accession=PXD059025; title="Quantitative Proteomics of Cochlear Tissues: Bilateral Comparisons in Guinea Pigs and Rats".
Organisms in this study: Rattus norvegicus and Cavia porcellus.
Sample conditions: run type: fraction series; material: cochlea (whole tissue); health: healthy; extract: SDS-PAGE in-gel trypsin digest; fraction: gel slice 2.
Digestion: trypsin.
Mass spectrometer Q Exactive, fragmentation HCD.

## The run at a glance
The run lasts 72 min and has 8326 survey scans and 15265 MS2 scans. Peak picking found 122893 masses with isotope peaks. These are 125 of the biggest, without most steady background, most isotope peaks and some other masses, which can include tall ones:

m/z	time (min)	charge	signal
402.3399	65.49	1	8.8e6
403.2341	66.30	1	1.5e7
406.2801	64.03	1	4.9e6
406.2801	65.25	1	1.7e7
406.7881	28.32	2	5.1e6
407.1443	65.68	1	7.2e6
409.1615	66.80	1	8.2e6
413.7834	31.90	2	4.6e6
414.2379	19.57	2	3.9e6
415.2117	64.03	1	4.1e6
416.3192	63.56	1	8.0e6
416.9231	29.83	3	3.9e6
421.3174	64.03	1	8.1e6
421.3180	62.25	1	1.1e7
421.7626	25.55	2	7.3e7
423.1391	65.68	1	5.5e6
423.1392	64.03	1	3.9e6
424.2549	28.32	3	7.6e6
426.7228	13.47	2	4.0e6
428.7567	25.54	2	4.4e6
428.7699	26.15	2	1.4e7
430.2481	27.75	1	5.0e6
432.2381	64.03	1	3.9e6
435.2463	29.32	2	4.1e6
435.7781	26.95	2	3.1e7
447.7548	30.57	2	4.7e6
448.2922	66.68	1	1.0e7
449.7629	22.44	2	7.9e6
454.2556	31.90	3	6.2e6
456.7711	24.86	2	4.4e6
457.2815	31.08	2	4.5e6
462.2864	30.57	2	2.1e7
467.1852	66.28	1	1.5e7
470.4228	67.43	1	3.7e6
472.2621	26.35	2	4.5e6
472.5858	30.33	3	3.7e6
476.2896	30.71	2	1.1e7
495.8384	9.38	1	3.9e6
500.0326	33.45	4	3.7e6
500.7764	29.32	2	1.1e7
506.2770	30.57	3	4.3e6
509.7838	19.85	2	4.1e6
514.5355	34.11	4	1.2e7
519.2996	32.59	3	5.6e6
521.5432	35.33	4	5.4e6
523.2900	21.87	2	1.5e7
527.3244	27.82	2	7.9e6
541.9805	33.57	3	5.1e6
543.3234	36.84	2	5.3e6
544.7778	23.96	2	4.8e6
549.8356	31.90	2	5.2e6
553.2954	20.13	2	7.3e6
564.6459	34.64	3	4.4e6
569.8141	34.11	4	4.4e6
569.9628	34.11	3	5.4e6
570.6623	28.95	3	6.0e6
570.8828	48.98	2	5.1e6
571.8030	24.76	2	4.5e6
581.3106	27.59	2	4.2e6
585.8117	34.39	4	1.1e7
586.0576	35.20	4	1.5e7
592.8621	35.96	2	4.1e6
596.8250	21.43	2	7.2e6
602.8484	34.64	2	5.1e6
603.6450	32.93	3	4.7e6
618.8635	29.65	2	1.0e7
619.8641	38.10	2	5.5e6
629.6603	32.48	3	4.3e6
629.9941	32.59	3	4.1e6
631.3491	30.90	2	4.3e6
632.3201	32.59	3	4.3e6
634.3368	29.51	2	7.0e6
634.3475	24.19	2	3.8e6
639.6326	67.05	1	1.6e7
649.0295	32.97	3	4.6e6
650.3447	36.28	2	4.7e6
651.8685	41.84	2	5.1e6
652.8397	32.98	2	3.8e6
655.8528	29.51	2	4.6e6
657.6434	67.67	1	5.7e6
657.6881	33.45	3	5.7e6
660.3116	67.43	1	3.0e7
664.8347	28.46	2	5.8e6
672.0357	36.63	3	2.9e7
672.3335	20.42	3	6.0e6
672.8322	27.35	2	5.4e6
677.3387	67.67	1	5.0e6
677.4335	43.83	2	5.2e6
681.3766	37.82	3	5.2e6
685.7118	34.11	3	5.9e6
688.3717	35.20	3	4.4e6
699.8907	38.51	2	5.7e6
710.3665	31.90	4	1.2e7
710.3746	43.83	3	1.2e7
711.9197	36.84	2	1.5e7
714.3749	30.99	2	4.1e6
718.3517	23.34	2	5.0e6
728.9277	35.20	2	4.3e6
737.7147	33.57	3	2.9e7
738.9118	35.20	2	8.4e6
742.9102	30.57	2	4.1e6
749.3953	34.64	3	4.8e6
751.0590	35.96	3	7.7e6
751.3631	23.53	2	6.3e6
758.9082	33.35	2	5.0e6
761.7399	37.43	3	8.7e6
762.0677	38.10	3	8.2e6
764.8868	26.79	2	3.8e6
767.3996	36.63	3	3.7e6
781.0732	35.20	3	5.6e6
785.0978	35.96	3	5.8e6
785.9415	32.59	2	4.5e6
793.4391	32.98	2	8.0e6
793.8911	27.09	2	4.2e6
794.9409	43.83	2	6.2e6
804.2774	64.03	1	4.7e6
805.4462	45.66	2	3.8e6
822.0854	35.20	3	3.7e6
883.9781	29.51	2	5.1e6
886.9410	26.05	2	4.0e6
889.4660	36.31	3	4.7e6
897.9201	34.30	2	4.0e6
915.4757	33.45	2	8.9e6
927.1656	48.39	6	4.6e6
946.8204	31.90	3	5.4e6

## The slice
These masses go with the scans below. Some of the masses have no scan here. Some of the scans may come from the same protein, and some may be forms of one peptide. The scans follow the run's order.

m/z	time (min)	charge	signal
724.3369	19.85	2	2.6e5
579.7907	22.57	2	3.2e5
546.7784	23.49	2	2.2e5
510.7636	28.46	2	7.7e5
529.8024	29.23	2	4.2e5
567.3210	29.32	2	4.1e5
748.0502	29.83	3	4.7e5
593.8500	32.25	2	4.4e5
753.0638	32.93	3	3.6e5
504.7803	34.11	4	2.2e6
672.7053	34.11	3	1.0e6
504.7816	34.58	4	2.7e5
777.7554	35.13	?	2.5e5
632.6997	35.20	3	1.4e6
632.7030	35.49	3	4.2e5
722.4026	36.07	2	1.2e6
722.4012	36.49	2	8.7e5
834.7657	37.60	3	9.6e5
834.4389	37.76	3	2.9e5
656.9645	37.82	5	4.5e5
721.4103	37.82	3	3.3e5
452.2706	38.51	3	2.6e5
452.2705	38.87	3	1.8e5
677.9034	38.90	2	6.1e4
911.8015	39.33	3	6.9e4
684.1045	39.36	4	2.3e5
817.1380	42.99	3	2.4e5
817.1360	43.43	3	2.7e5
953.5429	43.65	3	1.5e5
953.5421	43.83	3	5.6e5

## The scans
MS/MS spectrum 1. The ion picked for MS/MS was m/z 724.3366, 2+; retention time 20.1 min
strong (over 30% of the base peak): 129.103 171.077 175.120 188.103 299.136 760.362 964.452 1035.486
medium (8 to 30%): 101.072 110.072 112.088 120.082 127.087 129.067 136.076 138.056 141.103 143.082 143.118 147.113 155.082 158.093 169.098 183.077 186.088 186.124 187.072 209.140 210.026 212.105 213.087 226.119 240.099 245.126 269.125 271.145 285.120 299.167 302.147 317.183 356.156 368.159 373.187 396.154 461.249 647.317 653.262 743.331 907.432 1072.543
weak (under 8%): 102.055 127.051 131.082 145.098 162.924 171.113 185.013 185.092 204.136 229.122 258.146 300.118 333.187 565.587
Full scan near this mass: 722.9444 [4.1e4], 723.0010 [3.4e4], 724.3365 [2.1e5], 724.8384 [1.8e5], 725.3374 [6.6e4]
Ion assignments:
  175.12 y1+ +R
  333.19 y3+ +GT
  461.25 y4+ +Q
  647.32 y6+ +GE
  760.36 y7+ +P(ox)
  907.43 y8+ +F
  964.45 y9+ +G
  1035.49 y10+ +A
  285.12 b4+
  158.09 y1-NH3+
  743.33 y7-NH3+
  396.15 b5-NH3+
  299.14 internal P(ox)GQ
  300.12 internal P(ox)GE
  356.16 internal GP(ox)GQ
  101.07 imm Q
  102.06 imm E
  112.09 imm R-NH3
  120.08 imm F
Proposed sequence: GGP(ox)GQAGFP(ox)GEQGTR (confidence 65%)
Source protein: Collagen type VI alpha 3 chain (COL6A3, A0A286XZP1, Cavia porcellus), if the peptide is right

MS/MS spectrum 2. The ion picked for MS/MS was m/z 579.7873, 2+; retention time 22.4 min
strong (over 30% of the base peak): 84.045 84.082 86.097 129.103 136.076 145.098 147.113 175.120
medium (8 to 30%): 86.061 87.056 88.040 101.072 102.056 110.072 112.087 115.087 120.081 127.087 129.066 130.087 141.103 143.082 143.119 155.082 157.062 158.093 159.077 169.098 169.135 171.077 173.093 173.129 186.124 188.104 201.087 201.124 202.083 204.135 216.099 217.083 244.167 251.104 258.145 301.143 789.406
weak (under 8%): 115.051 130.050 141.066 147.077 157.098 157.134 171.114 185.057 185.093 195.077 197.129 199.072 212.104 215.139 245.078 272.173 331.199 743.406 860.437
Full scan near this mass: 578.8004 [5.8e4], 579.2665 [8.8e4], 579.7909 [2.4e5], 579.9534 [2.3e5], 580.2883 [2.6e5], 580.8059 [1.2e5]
Ion assignments:
  147.11 y1+ +K
  244.17 y2+ +P
  331.20 y3+ +S
  789.41 y7+
  860.44 y8+ +A
  202.08 b2+ +SN
  129.10 y1-H2O+
  130.09 y1-NH3+
  185.06 b2-NH3+
  84.05 imm E-H2O
  84.08 imm K-NH3
  86.10 imm L/I
  87.06 imm N
  102.06 imm E
Proposed sequence: SNPASELESPK (confidence 80%)
Source protein: Fatty acid synthase (FASN, H0UY83, Cavia porcellus), if the peptide is right

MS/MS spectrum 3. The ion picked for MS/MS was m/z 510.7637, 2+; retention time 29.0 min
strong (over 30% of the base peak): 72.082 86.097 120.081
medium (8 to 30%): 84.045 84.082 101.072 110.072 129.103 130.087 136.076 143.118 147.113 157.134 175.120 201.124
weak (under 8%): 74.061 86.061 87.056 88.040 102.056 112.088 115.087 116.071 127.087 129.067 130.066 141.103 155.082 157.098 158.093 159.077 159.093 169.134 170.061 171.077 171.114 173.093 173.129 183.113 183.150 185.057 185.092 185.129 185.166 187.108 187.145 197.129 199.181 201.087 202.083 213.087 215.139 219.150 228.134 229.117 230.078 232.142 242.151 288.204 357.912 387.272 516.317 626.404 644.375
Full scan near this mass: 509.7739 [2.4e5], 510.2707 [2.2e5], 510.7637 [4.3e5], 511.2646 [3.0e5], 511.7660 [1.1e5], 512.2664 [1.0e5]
Ion assignments:
  175.12 y1+ +R
  288.20 y2+ +L
  387.27 y3+ +V
  516.32 y4+ +E
  644.38 y5+ +Q
  230.08 b2+ +DN
  158.09 y1-NH3+
  88.04 a1+
  202.08 a2+
  72.08 imm V
  84.05 imm E-H2O
  86.10 imm L/I
  87.06 imm N
  101.07 imm Q
  102.06 imm E
  112.09 imm R-NH3
  120.08 imm F
Proposed sequence: DNFQEVLR (confidence 99%)
Source protein: Collagen type VI alpha 3 chain (COL6A3, A0A286XZP1, Cavia porcellus)

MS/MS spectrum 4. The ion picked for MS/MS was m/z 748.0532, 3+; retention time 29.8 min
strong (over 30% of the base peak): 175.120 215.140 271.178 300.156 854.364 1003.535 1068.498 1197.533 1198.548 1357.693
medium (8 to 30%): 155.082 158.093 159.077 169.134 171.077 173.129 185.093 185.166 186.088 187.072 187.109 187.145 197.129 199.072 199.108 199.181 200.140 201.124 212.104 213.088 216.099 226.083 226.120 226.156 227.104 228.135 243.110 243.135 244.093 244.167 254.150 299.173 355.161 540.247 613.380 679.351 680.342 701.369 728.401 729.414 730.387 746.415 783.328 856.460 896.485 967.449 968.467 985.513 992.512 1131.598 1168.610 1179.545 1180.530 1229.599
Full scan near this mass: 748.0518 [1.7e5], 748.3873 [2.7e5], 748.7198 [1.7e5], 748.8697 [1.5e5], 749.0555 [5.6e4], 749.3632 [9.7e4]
Ion assignments:
  244.17 y2+ +PK
  613.38 y5+ +VNR
  728.40 y6+ +D
  856.46 y7+ +Q
  1003.54 y8+ +F
  1131.60 y9+ +Q
  1357.69 y11+ +PE
  679.35 y11++
  187.07 b2+ +DA
  300.16 b3+ +I
  226.16 y2-H2O+
  985.51 y8-H2O+
  159.08 a2+
  355.16 internal PEQ
Proposed sequence: DAILENQTPEQFQDVNRPK (confidence 99%)
Source protein: Fatty acid synthase (FASN, H0UY83, Cavia porcellus)

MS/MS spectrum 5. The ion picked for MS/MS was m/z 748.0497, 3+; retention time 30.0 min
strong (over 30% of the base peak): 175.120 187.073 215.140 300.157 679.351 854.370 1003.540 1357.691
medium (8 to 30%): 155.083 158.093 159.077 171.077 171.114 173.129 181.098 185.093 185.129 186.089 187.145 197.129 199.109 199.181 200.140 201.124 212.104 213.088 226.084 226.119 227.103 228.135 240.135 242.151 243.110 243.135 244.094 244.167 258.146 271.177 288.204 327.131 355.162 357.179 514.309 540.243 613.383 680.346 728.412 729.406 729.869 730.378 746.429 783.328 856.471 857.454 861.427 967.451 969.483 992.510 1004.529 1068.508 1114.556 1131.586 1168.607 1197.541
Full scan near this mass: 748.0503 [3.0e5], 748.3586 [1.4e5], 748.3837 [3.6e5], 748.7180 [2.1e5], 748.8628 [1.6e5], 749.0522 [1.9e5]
Same precursor as scan 4 and at about the same time. The peaks in common include that scan's y2+, y5+, y6+, y7+, y8+, y9+, y11+ and y11++.
Ion assignments:
  244.17 y2+ +PK
  514.31 y4+ +NR
  613.38 y5+ +V
  728.41 y6+ +D
  856.47 y7+ +Q
  1003.54 y8+ +F
  1131.59 y9+ +Q
  1357.69 y11+ +PE
  679.35 y11++
  729.87 y12++ +T
  187.07 b2+ +DA
  300.16 b3+ +I
  1114.56 y9-NH3+
  159.08 a2+
  355.16 internal PEQ
  357.18 internal LEN
  730.38 y12++ isotope
Proposed sequence: DAILENQTPEQFQDVNRPK (confidence 99%)
Source protein: Fatty acid synthase (FASN, H0UY83, Cavia porcellus)

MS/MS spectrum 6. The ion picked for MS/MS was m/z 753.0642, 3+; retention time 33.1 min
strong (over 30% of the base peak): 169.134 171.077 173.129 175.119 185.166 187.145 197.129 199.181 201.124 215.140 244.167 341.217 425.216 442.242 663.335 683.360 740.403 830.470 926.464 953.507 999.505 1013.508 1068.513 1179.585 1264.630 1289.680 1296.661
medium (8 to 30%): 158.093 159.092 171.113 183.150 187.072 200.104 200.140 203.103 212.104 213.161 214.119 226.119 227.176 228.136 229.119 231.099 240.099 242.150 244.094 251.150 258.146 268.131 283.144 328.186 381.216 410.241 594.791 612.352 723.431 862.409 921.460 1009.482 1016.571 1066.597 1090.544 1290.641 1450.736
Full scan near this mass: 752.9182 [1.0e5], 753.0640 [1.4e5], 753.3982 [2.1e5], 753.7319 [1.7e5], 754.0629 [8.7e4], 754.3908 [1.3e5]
Ion assignments:
  175.12 y1+ +R
  442.24 y4+ +P(ox)GP
  612.35 y6+ +GI
  740.40 y7+ +Q
  926.46 y9+ +GE
  1013.51 y10+ +S
  1296.66 y13+ +P(ox)GL
  1450.74 y15+ +GP
  158.09 y1-NH3+
  425.22 y4-NH3+
  240.10 b3-NH3+
  258.15 internal GLS
  268.13 internal GPP(ox)
  283.14 internal QGP
  341.22 internal GLIG
  381.22 internal PP(ox)GL
Proposed sequence: GAQGPP(ox)GLIGPP(ox)GLSGEQGIP(ox)GPR (confidence 35%)
Source protein: Collagen type VI alpha 3 chain (COL6A3, A0A286XZP1, Cavia porcellus), if the peptide is right

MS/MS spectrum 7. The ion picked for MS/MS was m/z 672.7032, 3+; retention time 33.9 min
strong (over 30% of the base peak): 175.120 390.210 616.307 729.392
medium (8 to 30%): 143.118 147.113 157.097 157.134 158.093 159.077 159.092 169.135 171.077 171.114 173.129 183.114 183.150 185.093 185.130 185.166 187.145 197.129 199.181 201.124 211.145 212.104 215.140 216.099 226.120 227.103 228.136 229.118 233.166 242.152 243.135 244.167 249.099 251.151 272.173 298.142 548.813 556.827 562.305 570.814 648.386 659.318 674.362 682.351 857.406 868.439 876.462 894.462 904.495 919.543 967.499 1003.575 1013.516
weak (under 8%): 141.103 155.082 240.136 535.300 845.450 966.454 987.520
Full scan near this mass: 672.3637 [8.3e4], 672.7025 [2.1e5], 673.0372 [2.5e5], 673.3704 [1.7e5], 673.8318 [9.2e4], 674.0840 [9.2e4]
Ion assignments:
  175.12 y1+ +R
  390.21 y4+ +AGS
  616.31 y6+ +PE
  729.39 y7+ +I
  876.46 y8+ +F
  1013.52 y9+ +H
  157.10 b2+ +VG
  535.30 b5+ +LQH
  648.39 b6+ +L
  1003.58 b9+ +QLN
  570.81 b10++ +H
  158.09 y1-NH3+
  562.31 b10-NH3++
  216.10 internal AGS
  298.14 internal PEA
Proposed sequence: VGLQHLQLNHFIPEAGSR (confidence 99%)
Source protein: Collagen type VI alpha 3 chain (COL6A3, A0A286XZP1, Cavia porcellus)

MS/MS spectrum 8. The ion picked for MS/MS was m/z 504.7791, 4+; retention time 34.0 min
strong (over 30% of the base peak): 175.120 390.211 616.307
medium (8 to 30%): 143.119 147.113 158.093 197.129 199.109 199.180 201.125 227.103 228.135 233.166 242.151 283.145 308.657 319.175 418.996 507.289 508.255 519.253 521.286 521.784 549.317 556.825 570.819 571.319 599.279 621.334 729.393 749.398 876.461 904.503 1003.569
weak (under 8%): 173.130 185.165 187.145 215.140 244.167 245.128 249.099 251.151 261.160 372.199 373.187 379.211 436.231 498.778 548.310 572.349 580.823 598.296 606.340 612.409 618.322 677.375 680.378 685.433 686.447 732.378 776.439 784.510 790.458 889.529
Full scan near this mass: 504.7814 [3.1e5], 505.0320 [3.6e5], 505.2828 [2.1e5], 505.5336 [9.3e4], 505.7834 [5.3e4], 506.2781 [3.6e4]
Same neutral mass as scan 7, at another charge and at about the same time. Shared peaks include that scan's b9+, b10++, y1+, y4+, y6+, y7+ and y8+.
Ion assignments:
  175.12 y1+ +R
  319.18 y3+ +GS
  390.21 y4+ +A
  519.25 y5+ +E
  616.31 y6+ +P
  308.66 y6++
  729.39 y7+ +I
  876.46 y8+ +F
  776.44 b7+
  889.53 b8+ +L
  1003.57 b9+ +N
  570.82 b10++ +H
  158.09 y1-NH3+
  245.13 y2-NH3+
  372.20 y4-H2O+
  373.19 y4-NH3+
  598.30 y6-H2O+
  599.28 y6-NH3+
  199.11 internal PE-CO
  227.10 internal PE
  228.14 internal LN
  233.17 internal FI-CO
  242.15 internal LQ
  251.15 internal HL
  261.16 internal FI
  379.21 internal LQH
  436.23 internal GLQH
  571.32 b10++ isotope
Proposed sequence: VGLQHLQLNHFIPEAGSR (confidence 99%)
Source protein: Collagen type VI alpha 3 chain (COL6A3, A0A286XZP1, Cavia porcellus)

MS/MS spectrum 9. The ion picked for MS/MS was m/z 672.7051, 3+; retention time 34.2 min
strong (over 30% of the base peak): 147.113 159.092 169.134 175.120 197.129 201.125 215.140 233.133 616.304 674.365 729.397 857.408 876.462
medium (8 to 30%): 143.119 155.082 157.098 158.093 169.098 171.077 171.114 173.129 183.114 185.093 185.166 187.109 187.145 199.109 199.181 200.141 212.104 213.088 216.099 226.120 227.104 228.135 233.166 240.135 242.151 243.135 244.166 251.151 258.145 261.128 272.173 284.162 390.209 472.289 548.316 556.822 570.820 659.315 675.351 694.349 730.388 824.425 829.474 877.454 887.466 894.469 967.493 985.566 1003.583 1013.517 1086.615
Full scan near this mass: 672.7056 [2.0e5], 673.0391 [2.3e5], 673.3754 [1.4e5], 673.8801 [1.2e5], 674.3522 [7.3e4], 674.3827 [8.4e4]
The same precursor as scan 7 and at about the same time. The peaks in common include scan 7's b9+, b10++, y1+, y4+, y6+, y7+, y8+ and y9+.
Ion assignments:
  175.12 y1+ +R
  390.21 y4+ +AGS
  616.30 y6+ +PE
  729.40 y7+ +I
  876.46 y8+ +F
  1013.52 y9+ +H
  157.10 b2+ +VG
  1003.58 b9+
  570.82 b10++ +H
  158.09 y1-NH3+
  985.57 b9-H2O+
  216.10 internal AGS
Proposed sequence: VGLQHLQLNHFIPEAGSR (confidence 90%)
Source protein: Collagen type VI alpha 3 chain (COL6A3, A0A286XZP1, Cavia porcellus)

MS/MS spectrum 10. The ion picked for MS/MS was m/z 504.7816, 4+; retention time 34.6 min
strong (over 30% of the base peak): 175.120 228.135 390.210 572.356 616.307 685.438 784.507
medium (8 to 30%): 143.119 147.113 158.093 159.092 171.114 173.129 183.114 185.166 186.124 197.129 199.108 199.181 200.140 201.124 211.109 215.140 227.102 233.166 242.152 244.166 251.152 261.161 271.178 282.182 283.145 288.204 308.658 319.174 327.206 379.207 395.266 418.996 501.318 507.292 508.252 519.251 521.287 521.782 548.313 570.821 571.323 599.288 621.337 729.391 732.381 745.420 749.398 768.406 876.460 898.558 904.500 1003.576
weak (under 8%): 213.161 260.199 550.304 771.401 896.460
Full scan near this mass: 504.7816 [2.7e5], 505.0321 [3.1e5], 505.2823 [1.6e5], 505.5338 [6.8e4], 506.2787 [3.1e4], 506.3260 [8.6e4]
The same neutral mass as scan 9, in a different charge state and at about the same time. Recurring here: scan 9's b9+, b10++, y1+, y4+, y6+, y7+ and y8+.
Ion assignments:
  175.12 y1+ +R
  319.17 y3+ +GS
  390.21 y4+ +A
  519.25 y5+ +E
  616.31 y6+ +P
  308.66 y6++
  729.39 y7+ +I
  876.46 y8+ +F
  1003.58 b9+
  570.82 b10++ +H
  158.09 y1-NH3+
  379.21 internal LQH
  571.32 b10++ isotope
Proposed sequence: VGLQHLQLNHFIPEAGSR (confidence 90%)
Source protein: Collagen type VI alpha 3 chain (COL6A3, A0A286XZP1, Cavia porcellus)

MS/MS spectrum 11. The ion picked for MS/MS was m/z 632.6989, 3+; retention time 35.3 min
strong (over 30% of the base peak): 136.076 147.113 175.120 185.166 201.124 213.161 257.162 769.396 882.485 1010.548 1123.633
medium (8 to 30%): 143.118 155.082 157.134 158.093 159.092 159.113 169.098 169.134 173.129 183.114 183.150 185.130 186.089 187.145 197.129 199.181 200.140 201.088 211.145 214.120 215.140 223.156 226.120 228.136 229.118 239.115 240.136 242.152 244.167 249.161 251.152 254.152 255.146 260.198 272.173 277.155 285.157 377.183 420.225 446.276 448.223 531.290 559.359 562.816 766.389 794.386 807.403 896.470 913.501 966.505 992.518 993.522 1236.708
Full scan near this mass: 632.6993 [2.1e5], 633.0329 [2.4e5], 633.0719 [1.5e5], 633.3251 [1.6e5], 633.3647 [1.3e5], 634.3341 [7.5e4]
Ion assignments:
  175.12 y1+ +R
  272.17 y2+ +P
  531.29 y5+ +TSA
  769.40 y7+ +HT
  882.49 y8+ +L
  1010.55 y9+ +Q
  1123.63 y10+ +L
  1236.71 y11+ +I
  213.16 b2+ +IV
  158.09 y1-NH3+
  255.15 y2-NH3+
  992.52 y9-H2O+
  993.52 y9-NH3+
  185.17 a2+
  169.10 internal AP
  186.09 internal AGG
  214.12 internal GGV
  223.16 internal LH-CO
  228.14 internal VAG
  239.12 internal HT
  242.15 internal LQ
  249.16 internal YI-CO
  251.15 internal LH
  277.16 internal YI
  285.16 internal VAGG
  377.18 internal GGVY
  136.08 imm Y
Proposed sequence: IVAGGVYILQLHTTSAPR (confidence 99%)
Source protein: Fatty acid synthase (FASN, H0UY83, Cavia porcellus)

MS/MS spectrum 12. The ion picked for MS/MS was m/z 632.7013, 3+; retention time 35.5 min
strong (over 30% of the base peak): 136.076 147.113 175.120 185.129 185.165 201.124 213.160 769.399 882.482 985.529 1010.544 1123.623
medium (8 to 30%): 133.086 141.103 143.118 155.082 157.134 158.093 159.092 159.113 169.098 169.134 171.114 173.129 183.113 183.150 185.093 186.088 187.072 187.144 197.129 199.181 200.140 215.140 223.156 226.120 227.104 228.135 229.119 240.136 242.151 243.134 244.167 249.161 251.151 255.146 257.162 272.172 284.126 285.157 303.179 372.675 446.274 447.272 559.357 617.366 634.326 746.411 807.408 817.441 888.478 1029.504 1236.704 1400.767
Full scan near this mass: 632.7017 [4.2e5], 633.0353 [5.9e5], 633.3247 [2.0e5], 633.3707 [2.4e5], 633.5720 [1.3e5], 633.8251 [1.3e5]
Same precursor as scan 11 and at about the same time. Recurring here: scan 11's b2+, y1+, y2+, y7+, y8+, y9+, y10+ and y11+.
Ion assignments:
  175.12 y1+ +R
  272.17 y2+ +P
  769.40 y7+
  882.48 y8+ +L
  1010.54 y9+ +Q
  1123.62 y10+ +L
  1236.70 y11+ +I
  213.16 b2+ +IV
  158.09 y1-NH3+
  255.15 y2-NH3+
  185.17 a2+
  186.09 internal AGG
  228.14 internal VAG
  285.16 internal VAGG
  136.08 imm Y
Proposed sequence: IVAGGVYILQLHTTSAPR (confidence 90%)
Source protein: Fatty acid synthase (FASN, H0UY83, Cavia porcellus)

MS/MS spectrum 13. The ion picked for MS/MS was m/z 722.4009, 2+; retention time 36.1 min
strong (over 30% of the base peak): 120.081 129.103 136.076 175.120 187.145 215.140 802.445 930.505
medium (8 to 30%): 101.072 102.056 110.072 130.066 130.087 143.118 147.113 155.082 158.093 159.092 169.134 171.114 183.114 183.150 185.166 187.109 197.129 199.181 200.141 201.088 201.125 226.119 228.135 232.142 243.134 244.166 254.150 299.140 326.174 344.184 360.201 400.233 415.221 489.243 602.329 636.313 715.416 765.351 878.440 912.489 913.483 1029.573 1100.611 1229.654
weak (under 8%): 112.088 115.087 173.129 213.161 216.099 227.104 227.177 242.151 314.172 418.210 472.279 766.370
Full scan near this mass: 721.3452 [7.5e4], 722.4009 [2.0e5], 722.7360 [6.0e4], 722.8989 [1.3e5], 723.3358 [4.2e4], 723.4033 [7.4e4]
Ion assignments:
  175.12 y1+ +R
  232.14 y2+ +G
  360.20 y3+ +Q
  489.24 y4+ +E
  602.33 y5+ +L
  715.42 y6+ +L
  802.45 y7+ +S
  930.51 y8+ +Q
  1029.57 y9+ +V
  1100.61 y10+ +A
  1229.65 y11+ +E
  215.14 b2+ +TL
  344.18 b3+ +E
  415.22 b4+ +A
  158.09 y1-NH3+
  912.49 y8-H2O+
  913.48 y8-NH3+
  197.13 b2-H2O+
  326.17 b3-H2O+
  187.15 a2+
  143.12 internal AV-CO
  171.11 internal AV
  173.13 internal SL-CO
  183.11 internal SL-H2O
  199.18 internal LL-CO
  200.14 internal VQ-CO
  201.09 internal EA
  201.13 internal SL
  216.10 internal QS
  227.18 internal LL
  228.14 internal VQ
  243.13 internal LE
  314.17 internal LEA
  101.07 imm Q
  102.06 imm E
  112.09 imm R-NH3
Proposed sequence: TLEAVQSLLEQGR (confidence 99%)
Source protein: Fatty acid synthase (FASN, H0UY83, Cavia porcellus)

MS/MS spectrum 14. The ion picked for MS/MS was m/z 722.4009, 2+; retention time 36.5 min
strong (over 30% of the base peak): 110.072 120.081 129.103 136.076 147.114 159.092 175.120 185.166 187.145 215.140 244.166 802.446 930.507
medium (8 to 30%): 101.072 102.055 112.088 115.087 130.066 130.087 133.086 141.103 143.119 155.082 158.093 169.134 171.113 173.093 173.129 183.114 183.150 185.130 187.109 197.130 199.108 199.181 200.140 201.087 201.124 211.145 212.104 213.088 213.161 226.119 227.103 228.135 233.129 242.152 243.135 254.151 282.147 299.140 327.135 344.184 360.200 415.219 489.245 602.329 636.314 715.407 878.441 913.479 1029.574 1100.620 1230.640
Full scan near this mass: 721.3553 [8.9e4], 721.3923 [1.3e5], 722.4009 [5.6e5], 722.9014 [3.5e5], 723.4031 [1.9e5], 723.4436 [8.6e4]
Same precursor as scan 13 and at about the same time. Recurring here: that scan's y3+, y4+, y5+, y6+, y7+, y8+, y9+ and y10+.
Ion assignments:
  175.12 y1+ +R
  360.20 y3+ +QG
  489.25 y4+ +E
  602.33 y5+ +L
  715.41 y6+ +L
  802.45 y7+ +S
  930.51 y8+ +Q
  1029.57 y9+ +V
  1100.62 y10+ +A
  215.14 b2+ +TL
  344.18 b3+ +E
  415.22 b4+ +A
  158.09 y1-NH3+
  913.48 y8-NH3+
  197.13 b2-H2O+
  187.15 a2+
  101.07 imm Q
  102.06 imm E
  112.09 imm R-NH3
Proposed sequence: TLEAVQSLLEQGR (confidence 99%)
Source protein: Fatty acid synthase (FASN, H0UY83, Cavia porcellus)

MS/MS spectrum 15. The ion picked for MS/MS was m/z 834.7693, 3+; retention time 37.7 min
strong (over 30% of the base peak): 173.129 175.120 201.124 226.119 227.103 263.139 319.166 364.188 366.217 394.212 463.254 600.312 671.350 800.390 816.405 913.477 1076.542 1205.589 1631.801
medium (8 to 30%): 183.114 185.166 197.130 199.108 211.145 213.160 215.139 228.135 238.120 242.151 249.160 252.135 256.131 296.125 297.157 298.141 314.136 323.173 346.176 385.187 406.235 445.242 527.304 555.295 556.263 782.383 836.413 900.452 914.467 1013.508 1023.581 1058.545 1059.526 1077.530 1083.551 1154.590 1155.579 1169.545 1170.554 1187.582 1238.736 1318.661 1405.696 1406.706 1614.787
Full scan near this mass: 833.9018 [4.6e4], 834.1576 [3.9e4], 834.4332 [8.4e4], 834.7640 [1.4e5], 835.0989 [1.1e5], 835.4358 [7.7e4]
Ion assignments:
  406.24 y4+
  463.25 y5+ +G
  600.31 y6+ +H
  671.35 y7+ +A
  800.39 y8+ +E
  913.48 y9+ +I
  1076.54 y10+ +Y
  1205.59 y11+ +E
  1318.66 y12+ +L
  1405.70 y13+ +S
  1631.80 y15+ +PE
  816.41 y15++
  900.45 y17++ +PA
  201.12 b2+ +SL
  364.19 b3+ +Y
  445.24 y5-H2O+
  782.38 y8-H2O+
  1187.58 y11-H2O+
  183.11 b2-H2O+
  346.18 b3-H2O+
  173.13 a2+
  199.11 internal PE-CO
  211.15 internal LP
  226.12 internal PAG
  227.10 internal PE
  296.13 internal PES-H2O
  297.16 internal AGPA
  298.14 internal APE
  314.14 internal PES
  323.17 internal PAGP
  394.21 internal PAGPA
  556.26 internal PESLE
  1406.71 y13+ isotope
Proposed sequence: SLYLPAGPAPESLEYIEAHGTGTK selected as M+1 (confidence 99%)
Source protein: Fatty acid synthase (FASN, H0UY83, Cavia porcellus)

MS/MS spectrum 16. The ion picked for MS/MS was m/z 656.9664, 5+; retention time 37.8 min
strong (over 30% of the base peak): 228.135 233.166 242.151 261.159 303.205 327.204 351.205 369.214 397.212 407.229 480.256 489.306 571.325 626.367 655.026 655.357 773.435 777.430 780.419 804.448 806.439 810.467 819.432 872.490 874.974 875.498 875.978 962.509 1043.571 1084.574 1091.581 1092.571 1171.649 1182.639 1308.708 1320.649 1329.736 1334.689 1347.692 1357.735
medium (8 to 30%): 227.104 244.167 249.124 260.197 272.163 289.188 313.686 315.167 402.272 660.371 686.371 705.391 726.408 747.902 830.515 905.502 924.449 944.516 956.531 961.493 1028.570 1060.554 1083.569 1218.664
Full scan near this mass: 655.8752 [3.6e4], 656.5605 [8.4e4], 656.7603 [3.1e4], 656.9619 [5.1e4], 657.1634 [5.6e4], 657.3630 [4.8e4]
Ion assignments:
  289.19 y3+ +AAK
  402.27 y4+ +L
  489.31 y5+ +S
  626.37 y6+ +H
  313.69 y6++
  773.44 y7+ +F
  1218.66 y12+
  1347.69 y13+ +E
  228.14 b2+ +LN
  315.17 b3+ +S
  272.16 y3-NH3+
  956.53 y9-NH3+
  397.21 b4-NH3+
Proposed sequence: LNSVQSTERPLFLVHPIEGSTTVFHSLAAK selected as M+2 (confidence 90%)
Source protein: Fatty acid synthase (FASN, H0UY83, Cavia porcellus)

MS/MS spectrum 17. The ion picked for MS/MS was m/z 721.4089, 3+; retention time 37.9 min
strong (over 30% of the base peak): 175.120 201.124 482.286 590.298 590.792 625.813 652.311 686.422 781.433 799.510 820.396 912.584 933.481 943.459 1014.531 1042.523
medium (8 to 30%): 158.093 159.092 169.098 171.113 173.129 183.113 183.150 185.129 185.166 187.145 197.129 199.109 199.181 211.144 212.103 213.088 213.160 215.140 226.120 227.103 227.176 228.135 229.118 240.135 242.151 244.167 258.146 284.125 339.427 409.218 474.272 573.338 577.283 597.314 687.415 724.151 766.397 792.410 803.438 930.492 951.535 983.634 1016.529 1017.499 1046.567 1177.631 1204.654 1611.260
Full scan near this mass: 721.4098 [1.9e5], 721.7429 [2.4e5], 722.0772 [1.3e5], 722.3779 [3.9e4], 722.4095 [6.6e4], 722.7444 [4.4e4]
Ion assignments:
  175.12 y1+ +R
  474.27 y4+ +GLE
  573.34 y5+ +V
  686.42 y6+ +L
  799.51 y7+ +I
  912.58 y8+ +L
  983.63 y9+ +A
  943.46 b9+
  1042.52 b10+ +V
  590.30 b11++ +H
  625.81 b12++ +A
  158.09 y1-NH3+
  1014.53 a10+
Proposed sequence: ASEALREEGVHALILVGLER (confidence 90%)
Source protein: Collagen type VI alpha 3 chain (COL6A3, A0A286XZP1, Cavia porcellus)

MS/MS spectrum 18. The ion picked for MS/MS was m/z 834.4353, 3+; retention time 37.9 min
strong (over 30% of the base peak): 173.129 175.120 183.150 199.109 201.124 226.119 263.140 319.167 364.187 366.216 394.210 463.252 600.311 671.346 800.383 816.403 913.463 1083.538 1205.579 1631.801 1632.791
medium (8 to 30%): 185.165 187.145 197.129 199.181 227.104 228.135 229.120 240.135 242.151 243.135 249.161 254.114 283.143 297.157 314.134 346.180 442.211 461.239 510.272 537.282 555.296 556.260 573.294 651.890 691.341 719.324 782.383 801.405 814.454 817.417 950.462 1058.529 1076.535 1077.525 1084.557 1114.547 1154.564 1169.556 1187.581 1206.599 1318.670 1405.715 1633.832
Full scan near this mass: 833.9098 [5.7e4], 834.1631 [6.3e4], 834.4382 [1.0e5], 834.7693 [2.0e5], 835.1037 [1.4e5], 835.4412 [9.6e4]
Ion assignments:
  463.25 y5+
  600.31 y6+ +H
  671.35 y7+ +A
  800.38 y8+ +E
  913.46 y9+ +I
  1076.54 y10+ +Y
  1205.58 y11+ +E
  1318.67 y12+ +L
  1405.72 y13+ +S
  1631.80 y15+ +PE
  816.40 y15++
  201.12 b2+ +SL
  364.19 b3+ +Y
  782.38 y8-H2O+
  1058.53 y10-H2O+
  1187.58 y11-H2O+
  346.18 b3-H2O+
  173.13 a2+
  226.12 internal PAG
  297.16 internal AGPA
  314.13 internal PES
  394.21 internal PAGPA
  556.26 internal PESLE
  719.32 internal PESLEY
  1632.79 y15+ isotope
Proposed sequence: SLYLPAGPAPESLEYIEAHGTGTK (confidence 99%)
Source protein: Fatty acid synthase (FASN, H0UY83, Cavia porcellus)

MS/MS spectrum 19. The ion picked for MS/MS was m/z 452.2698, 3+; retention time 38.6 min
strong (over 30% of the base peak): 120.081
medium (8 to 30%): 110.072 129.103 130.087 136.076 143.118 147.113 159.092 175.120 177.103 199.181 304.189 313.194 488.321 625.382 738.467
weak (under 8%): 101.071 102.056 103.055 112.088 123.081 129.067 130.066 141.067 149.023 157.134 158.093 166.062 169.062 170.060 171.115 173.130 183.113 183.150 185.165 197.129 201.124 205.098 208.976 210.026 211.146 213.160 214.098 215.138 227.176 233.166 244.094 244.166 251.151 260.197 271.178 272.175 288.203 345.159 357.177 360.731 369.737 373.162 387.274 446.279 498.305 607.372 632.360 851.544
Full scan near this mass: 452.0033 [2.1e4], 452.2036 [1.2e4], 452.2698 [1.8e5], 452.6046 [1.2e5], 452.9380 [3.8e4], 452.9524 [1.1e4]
Ion assignments:
  175.12 y1+ +R
  288.20 y2+ +L
  387.27 y3+ +V
  488.32 y4+ +T
  625.38 y5+ +H
  313.19 y5++
  738.47 y6+ +L
  369.74 y6++
  851.54 y7+ +L
  244.09 b3+ +EGG
  158.09 y1-NH3+
  271.18 y2-NH3+
  607.37 y5-H2O+
  304.19 y5-H2O++
  360.73 y6-H2O++
  169.06 b2-H2O+
  102.06 a1+
  173.13 internal TV-CO
  177.10 internal GF-CO
  183.11 internal TV-H2O
  185.17 internal VL-CO
  199.18 internal LL-CO
  201.12 internal TV
  205.10 internal GF
  213.16 internal VL
  227.18 internal LL
  251.15 internal LH
  110.07 imm H
  112.09 imm R-NH3
  120.08 imm F
Proposed sequence: EGGFLLLHTVLR (confidence 99%)
Source protein: Fatty acid synthase (FASN, H0UY83, Cavia porcellus)

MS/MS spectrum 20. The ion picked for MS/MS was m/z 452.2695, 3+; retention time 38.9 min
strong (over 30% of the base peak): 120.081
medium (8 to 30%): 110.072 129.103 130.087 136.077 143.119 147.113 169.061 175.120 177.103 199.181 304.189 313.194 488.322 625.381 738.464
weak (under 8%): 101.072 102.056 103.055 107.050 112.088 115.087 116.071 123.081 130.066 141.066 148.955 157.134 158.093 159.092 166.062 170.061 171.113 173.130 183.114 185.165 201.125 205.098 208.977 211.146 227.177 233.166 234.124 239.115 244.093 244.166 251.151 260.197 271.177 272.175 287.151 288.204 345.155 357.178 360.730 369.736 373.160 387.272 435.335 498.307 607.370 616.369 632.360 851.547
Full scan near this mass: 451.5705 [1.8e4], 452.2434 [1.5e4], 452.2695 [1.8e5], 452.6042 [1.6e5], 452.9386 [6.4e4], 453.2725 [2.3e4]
The same precursor as scan 19 and at about the same time. The peaks in common include that scan's y2+, y3+, y4+, y5+, y5++, y6+, y6++ and y7+.
Ion assignments:
  175.12 y1+ +R
  288.20 y2+ +L
  387.27 y3+ +V
  488.32 y4+ +T
  625.38 y5+ +H
  313.19 y5++
  738.46 y6+ +L
  369.74 y6++
  851.55 y7+ +L
  244.09 b3+ +EGG
  158.09 y1-NH3+
  271.18 y2-NH3+
  607.37 y5-H2O+
  304.19 y5-H2O++
  360.73 y6-H2O++
  169.06 b2-H2O+
  102.06 a1+
  173.13 internal TV-CO
  177.10 internal GF-CO
  183.11 internal TV-H2O
  199.18 internal LL-CO
  201.13 internal TV
  205.10 internal GF
  227.18 internal LL
  239.12 internal HT
  251.15 internal LH
  110.07 imm H
  112.09 imm R-NH3
  120.08 imm F
Proposed sequence: EGGFLLLHTVLR (confidence 99%)
Source protein: Fatty acid synthase (FASN, H0UY83, Cavia porcellus)

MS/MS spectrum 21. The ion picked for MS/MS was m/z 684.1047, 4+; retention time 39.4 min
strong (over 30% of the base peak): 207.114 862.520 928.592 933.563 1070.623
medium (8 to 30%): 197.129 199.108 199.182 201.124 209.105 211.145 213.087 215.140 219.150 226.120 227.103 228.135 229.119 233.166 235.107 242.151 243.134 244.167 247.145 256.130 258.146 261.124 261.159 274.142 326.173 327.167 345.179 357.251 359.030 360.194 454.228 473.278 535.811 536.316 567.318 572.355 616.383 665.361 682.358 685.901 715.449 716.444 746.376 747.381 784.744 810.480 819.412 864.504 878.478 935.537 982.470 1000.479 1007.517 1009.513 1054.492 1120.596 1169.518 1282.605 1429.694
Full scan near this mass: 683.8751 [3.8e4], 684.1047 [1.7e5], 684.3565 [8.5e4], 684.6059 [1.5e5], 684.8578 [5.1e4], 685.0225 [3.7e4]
Ion assignments:
  616.38 y5+
  715.45 y6+ +V
  862.52 y7+ +F
  933.56 y8+ +A
  1070.62 y9+ +H
  535.81 y9++
  784.74 y20+++
  235.11 b2+ +FS
  207.11 a2+
  536.32 y9++ isotope
Proposed sequence: FSFLDQDRPQEQTAHAFVNILTR (confidence 90%)
Source protein: Fatty acid synthase (FASN, H0UY83, Cavia porcellus)

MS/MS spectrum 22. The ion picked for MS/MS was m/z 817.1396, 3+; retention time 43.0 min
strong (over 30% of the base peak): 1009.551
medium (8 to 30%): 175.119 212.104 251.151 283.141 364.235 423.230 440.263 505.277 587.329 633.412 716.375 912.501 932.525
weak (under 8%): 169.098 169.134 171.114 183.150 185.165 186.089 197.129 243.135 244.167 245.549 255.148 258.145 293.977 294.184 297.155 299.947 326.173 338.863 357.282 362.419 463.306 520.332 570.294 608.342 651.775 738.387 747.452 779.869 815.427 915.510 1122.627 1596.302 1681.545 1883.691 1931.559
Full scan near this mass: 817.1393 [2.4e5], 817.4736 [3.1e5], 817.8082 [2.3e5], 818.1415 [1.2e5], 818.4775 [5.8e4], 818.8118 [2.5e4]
Ion assignments:
  175.12 y1+ +R
  440.26 y4+ +PAP
  587.33 y5+ +F
  716.38 y6+ +E
  912.50 y8+ +PV
  1009.55 y9+ +P
  505.28 y9++
  1122.63 y10+ +L
  251.15 b2+ +LH
  364.24 b3+ +L
  463.31 b4+ +V
  520.33 b5+ +G
  633.41 b6+ +I
  747.45 b7+ +N
  932.53 b9+ +AN
  255.15 y2-NH3+
  423.23 y4-NH3+
  915.51 b9-NH3+
  169.10 internal PA
  169.13 internal PV-CO
  171.11 internal GI
  186.09 internal NA
  197.13 internal PV
  212.10 internal NP
  283.14 internal ANP
  294.18 internal PPV
  326.17 internal PVE
  570.29 internal PPVEF
Proposed sequence: LHLVGINANPNALLPPVEFPAPR (confidence 99%)
Source protein: Fatty acid synthase (FASN, H0UY83, Cavia porcellus)

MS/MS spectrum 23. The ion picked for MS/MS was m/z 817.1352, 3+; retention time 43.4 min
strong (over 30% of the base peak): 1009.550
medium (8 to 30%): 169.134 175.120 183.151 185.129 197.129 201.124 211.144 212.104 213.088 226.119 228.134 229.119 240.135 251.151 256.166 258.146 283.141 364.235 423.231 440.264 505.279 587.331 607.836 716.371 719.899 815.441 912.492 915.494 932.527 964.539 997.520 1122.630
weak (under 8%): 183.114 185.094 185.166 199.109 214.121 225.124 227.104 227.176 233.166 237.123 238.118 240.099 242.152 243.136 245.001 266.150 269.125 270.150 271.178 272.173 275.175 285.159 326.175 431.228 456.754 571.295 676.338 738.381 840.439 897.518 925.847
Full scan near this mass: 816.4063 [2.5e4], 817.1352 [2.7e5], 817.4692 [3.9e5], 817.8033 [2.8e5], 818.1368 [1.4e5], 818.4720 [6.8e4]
Same precursor as scan 22 and at about the same time. Shared peaks include scan 22's y1+, y4+, y5+, y6+, y8+, y9+, y9++ and y10+.
Ion assignments:
  175.12 y1+ +R
  272.17 y2+ +P
  440.26 y4+ +PA
  587.33 y5+ +F
  716.37 y6+ +E
  815.44 y7+ +V
  912.49 y8+ +P
  456.75 y8++
  1009.55 y9+ +P
  505.28 y9++
  1122.63 y10+ +L
  251.15 b2+ +LH
  364.24 b3+ +L
  932.53 b9+
  607.84 b12++ +PNA
  423.23 y4-NH3+
  915.49 b9-NH3+
  169.13 internal PV-CO
  183.15 internal LP-CO
  185.13 internal AL
  197.13 internal PV
  201.12 internal VE-CO
  211.14 internal LP
  212.10 internal NP
  227.18 internal LL
  228.13 internal IN
  229.12 internal VE
  266.15 internal PAP
  283.14 internal ANP
  285.16 internal GIN
  326.18 internal PVE
Proposed sequence: LHLVGINANPNALLPPVEFPAPR (confidence 99%)
Source protein: Fatty acid synthase (FASN, H0UY83, Cavia porcellus)

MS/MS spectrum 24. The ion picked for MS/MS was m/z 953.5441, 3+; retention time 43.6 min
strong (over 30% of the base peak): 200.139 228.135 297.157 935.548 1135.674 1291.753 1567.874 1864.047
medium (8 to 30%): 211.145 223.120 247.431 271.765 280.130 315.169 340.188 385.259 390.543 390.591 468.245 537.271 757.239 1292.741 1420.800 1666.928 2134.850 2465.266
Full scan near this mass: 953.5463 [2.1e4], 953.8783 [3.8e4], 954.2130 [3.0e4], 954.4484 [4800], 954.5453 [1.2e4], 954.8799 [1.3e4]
Ion assignments:
  385.26 y3+ +LPR
  935.55 y8+
  1135.67 y10+ +TV
  1291.75 y12+ +GV
  1420.80 y13+ +E
  1567.87 y14+ +F
  1666.93 y15+ +V
  228.14 b2+ +NL
  315.17 b3+ +S
  297.16 b3-H2O+
  200.14 a2+
  211.15 internal LP
  340.19 internal PLE
  468.25 internal PLEQ
Proposed sequence: NLSLPLEQTPVVFEGVTVHQATILPR (confidence 90%)
Source protein: Fatty acid synthase (FASN, H0UY83, Cavia porcellus)

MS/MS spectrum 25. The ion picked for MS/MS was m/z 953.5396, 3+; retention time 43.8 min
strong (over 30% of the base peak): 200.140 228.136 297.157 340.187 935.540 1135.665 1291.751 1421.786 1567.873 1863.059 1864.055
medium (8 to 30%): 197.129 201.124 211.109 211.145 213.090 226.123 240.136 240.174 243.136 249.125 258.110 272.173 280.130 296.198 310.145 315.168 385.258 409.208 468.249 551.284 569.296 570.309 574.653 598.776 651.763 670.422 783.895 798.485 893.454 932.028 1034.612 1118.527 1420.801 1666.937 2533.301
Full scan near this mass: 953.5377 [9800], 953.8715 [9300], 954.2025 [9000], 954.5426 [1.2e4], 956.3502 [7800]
The same precursor as scan 24 and at about the same time. Shared peaks include that scan's b2+, b3+, y3+, y8+, y10+, y13+, y14+ and y15+.
Ion assignments:
  272.17 y2+ +PR
  385.26 y3+ +L
  670.42 y6+ +ATI
  798.49 y7+ +Q
  935.54 y8+ +H
  1034.61 y9+ +V
  1135.67 y10+ +T
  1420.80 y13+ +EGV
  1567.87 y14+ +F
  1666.94 y15+ +V
  1863.06 y17+ +PV
  932.03 y17++
  228.14 b2+ +NL
  315.17 b3+ +S
  211.11 b2-NH3+
  297.16 b3-H2O+
  1421.79 b13-NH3+
  200.14 a2+
  197.13 internal PV
  201.12 internal LS
  211.15 internal LP
  243.14 internal LE
  258.11 internal EQ
  296.20 internal PVV
  340.19 internal PLE
  468.25 internal PLEQ
  569.30 internal PLEQT
  1864.06 y17+ isotope
Proposed sequence: NLSLPLEQTPVVFEGVTVHQATILPR (confidence 99%)
Source protein: Fatty acid synthase (FASN, H0UY83, Cavia porcellus)

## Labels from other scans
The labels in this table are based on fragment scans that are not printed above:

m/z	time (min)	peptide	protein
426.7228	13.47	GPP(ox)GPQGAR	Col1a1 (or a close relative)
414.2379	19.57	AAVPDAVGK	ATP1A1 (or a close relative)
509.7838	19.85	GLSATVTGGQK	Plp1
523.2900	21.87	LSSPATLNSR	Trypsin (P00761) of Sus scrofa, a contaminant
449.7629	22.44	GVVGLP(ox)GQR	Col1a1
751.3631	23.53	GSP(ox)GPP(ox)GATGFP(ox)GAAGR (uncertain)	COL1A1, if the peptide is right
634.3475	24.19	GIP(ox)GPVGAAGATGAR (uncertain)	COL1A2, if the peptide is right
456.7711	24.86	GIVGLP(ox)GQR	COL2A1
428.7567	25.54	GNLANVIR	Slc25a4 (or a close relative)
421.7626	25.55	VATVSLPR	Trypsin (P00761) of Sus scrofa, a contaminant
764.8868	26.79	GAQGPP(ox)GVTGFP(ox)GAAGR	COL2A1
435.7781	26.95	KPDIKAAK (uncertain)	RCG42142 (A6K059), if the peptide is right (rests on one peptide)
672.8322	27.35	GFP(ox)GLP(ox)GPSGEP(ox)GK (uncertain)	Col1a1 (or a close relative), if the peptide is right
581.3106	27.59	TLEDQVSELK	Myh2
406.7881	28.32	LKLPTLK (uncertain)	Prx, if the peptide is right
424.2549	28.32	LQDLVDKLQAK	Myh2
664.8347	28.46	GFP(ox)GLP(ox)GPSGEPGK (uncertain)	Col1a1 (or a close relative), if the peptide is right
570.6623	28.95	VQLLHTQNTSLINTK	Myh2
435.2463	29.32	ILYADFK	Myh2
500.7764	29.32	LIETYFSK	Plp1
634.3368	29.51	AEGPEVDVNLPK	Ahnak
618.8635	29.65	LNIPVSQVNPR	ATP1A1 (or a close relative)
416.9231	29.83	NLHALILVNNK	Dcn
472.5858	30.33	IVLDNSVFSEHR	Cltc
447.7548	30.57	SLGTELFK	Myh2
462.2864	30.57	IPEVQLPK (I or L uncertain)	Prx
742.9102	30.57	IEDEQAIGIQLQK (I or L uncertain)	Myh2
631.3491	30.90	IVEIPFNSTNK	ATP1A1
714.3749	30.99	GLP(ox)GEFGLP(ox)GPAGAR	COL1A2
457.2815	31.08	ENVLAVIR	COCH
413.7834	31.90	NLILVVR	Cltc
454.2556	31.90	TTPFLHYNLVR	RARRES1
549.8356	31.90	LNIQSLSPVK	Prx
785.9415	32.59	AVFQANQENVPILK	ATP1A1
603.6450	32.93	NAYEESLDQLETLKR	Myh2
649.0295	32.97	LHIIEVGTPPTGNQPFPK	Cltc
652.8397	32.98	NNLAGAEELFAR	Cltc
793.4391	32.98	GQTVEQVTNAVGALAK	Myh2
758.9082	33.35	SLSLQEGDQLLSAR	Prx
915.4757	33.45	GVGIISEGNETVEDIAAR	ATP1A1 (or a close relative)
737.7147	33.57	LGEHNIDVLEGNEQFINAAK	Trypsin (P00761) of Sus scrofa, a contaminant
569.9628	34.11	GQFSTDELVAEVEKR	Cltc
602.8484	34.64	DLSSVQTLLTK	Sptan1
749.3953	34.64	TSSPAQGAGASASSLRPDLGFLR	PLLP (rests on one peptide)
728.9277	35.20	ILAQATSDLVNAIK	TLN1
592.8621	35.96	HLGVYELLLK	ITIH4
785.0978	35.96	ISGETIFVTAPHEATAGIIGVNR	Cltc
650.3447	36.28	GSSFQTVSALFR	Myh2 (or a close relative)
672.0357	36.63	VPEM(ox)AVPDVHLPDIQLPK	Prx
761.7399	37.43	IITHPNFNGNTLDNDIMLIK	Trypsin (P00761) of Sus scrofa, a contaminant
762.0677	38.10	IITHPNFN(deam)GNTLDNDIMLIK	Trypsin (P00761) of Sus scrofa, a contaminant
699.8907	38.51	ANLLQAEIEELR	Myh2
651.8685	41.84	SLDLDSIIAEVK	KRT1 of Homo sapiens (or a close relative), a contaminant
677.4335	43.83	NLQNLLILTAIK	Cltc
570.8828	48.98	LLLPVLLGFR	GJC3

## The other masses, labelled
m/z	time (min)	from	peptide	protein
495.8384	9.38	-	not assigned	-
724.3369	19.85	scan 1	GGP(ox)GQAGFP(ox)GEQGTR (uncertain)	COL6A3, if the peptide is right
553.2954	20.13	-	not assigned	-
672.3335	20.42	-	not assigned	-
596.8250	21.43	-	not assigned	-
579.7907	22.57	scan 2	SNPASELESPK (uncertain)	FASN, if the peptide is right
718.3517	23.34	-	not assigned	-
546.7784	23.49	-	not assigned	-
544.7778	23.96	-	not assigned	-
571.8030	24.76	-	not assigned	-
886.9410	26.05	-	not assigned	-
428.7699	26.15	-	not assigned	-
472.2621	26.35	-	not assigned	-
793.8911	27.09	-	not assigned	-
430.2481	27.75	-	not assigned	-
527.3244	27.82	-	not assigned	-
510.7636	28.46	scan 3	DNFQEVLR	COL6A3
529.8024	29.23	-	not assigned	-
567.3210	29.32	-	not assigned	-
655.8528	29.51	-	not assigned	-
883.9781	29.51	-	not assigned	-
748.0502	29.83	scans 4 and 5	DAILENQTPEQFQDVNRPK	FASN
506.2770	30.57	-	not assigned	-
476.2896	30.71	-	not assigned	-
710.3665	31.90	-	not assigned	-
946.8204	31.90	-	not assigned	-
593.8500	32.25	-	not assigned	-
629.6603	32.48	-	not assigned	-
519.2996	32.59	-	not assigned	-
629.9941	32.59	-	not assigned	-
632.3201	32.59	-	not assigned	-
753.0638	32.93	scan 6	GAQGPP(ox)GLIGPP(ox)GLSGEQGIP(ox)GPR (only a guess)	COL6A3, if the peptide is right
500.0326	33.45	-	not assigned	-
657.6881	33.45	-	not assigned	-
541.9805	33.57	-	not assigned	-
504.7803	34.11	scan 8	VGLQHLQLNHFIPEAGSR	COL6A3
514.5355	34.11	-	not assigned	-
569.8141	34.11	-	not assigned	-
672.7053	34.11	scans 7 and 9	VGLQHLQLNHFIPEAGSR	COL6A3
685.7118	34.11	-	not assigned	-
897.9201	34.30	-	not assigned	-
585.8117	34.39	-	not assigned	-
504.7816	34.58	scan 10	VGLQHLQLNHFIPEAGSR	COL6A3
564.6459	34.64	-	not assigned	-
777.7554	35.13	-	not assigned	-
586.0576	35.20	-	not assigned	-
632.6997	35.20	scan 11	IVAGGVYILQLHTTSAPR	FASN
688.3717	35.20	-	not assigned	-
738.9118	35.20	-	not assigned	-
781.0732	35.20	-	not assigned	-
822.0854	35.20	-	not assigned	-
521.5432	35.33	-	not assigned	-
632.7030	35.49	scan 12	IVAGGVYILQLHTTSAPR	FASN
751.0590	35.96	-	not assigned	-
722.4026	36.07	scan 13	TLEAVQSLLEQGR	FASN
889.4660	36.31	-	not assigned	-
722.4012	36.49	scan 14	TLEAVQSLLEQGR	FASN
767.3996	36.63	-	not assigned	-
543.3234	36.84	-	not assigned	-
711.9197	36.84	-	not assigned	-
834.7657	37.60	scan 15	SLYLPAGPAPESLEYIEAHGTGTK selected as M+1	FASN
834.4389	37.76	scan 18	SLYLPAGPAPESLEYIEAHGTGTK	FASN
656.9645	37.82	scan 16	LNSVQSTERPLFLVHPIEGSTTVFHSLAAK selected as M+2	FASN
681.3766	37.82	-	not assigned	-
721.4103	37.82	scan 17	ASEALREEGVHALILVGLER	COL6A3
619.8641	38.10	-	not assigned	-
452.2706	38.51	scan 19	EGGFLLLHTVLR	FASN
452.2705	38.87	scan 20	EGGFLLLHTVLR	FASN
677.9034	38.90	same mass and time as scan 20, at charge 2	EGGFLLLHTVLR	FASN
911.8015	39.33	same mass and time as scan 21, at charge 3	FSFLDQDRPQEQTAHAFVNILTR	FASN
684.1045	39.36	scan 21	FSFLDQDRPQEQTAHAFVNILTR	FASN
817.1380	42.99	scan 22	LHLVGINANPNALLPPVEFPAPR	FASN
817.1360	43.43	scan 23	LHLVGINANPNALLPPVEFPAPR	FASN
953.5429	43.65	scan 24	NLSLPLEQTPVVFEGVTVHQATILPR	FASN
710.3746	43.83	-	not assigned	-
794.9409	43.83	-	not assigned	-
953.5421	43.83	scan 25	NLSLPLEQTPVVFEGVTVHQATILPR	FASN
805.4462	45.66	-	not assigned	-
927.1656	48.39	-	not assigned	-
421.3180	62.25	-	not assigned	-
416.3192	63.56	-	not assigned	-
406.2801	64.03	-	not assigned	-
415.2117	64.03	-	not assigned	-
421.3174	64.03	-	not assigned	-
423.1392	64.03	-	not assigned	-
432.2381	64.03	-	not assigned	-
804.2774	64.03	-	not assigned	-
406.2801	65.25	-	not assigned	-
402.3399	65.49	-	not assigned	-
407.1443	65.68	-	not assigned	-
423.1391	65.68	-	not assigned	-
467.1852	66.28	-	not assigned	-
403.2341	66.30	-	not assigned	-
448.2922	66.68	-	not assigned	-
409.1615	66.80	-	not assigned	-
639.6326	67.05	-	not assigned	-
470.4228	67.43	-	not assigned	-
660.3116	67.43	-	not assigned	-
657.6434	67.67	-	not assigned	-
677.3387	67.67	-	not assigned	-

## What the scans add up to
- Scans 3, 7, 8, 9, 10 and 17: 3 peptides of Collagen type VI alpha 3 chain (COL6A3, A0A286XZP1, Cavia porcellus). These scans cover residues 1012-1019, 1080-1097 and 1324-1343 of its 2507 residues. Scans 1 and 6 may belong here too.
- Scans 4, 5, 11, 12, 13, 14, 15, 16, 18, 19, 20, 21, 22, 23, 24 and 25: 9 peptides of Fatty acid synthase (FASN, H0UY83, Cavia porcellus). These scans cover residues 263-286, 418-430, 791-813, 890-915, 1075-1092, 1317-1328, 1493-1515, 1954-1972 and 2212-2241 of its 2530 residues. Scan 2 may belong here too.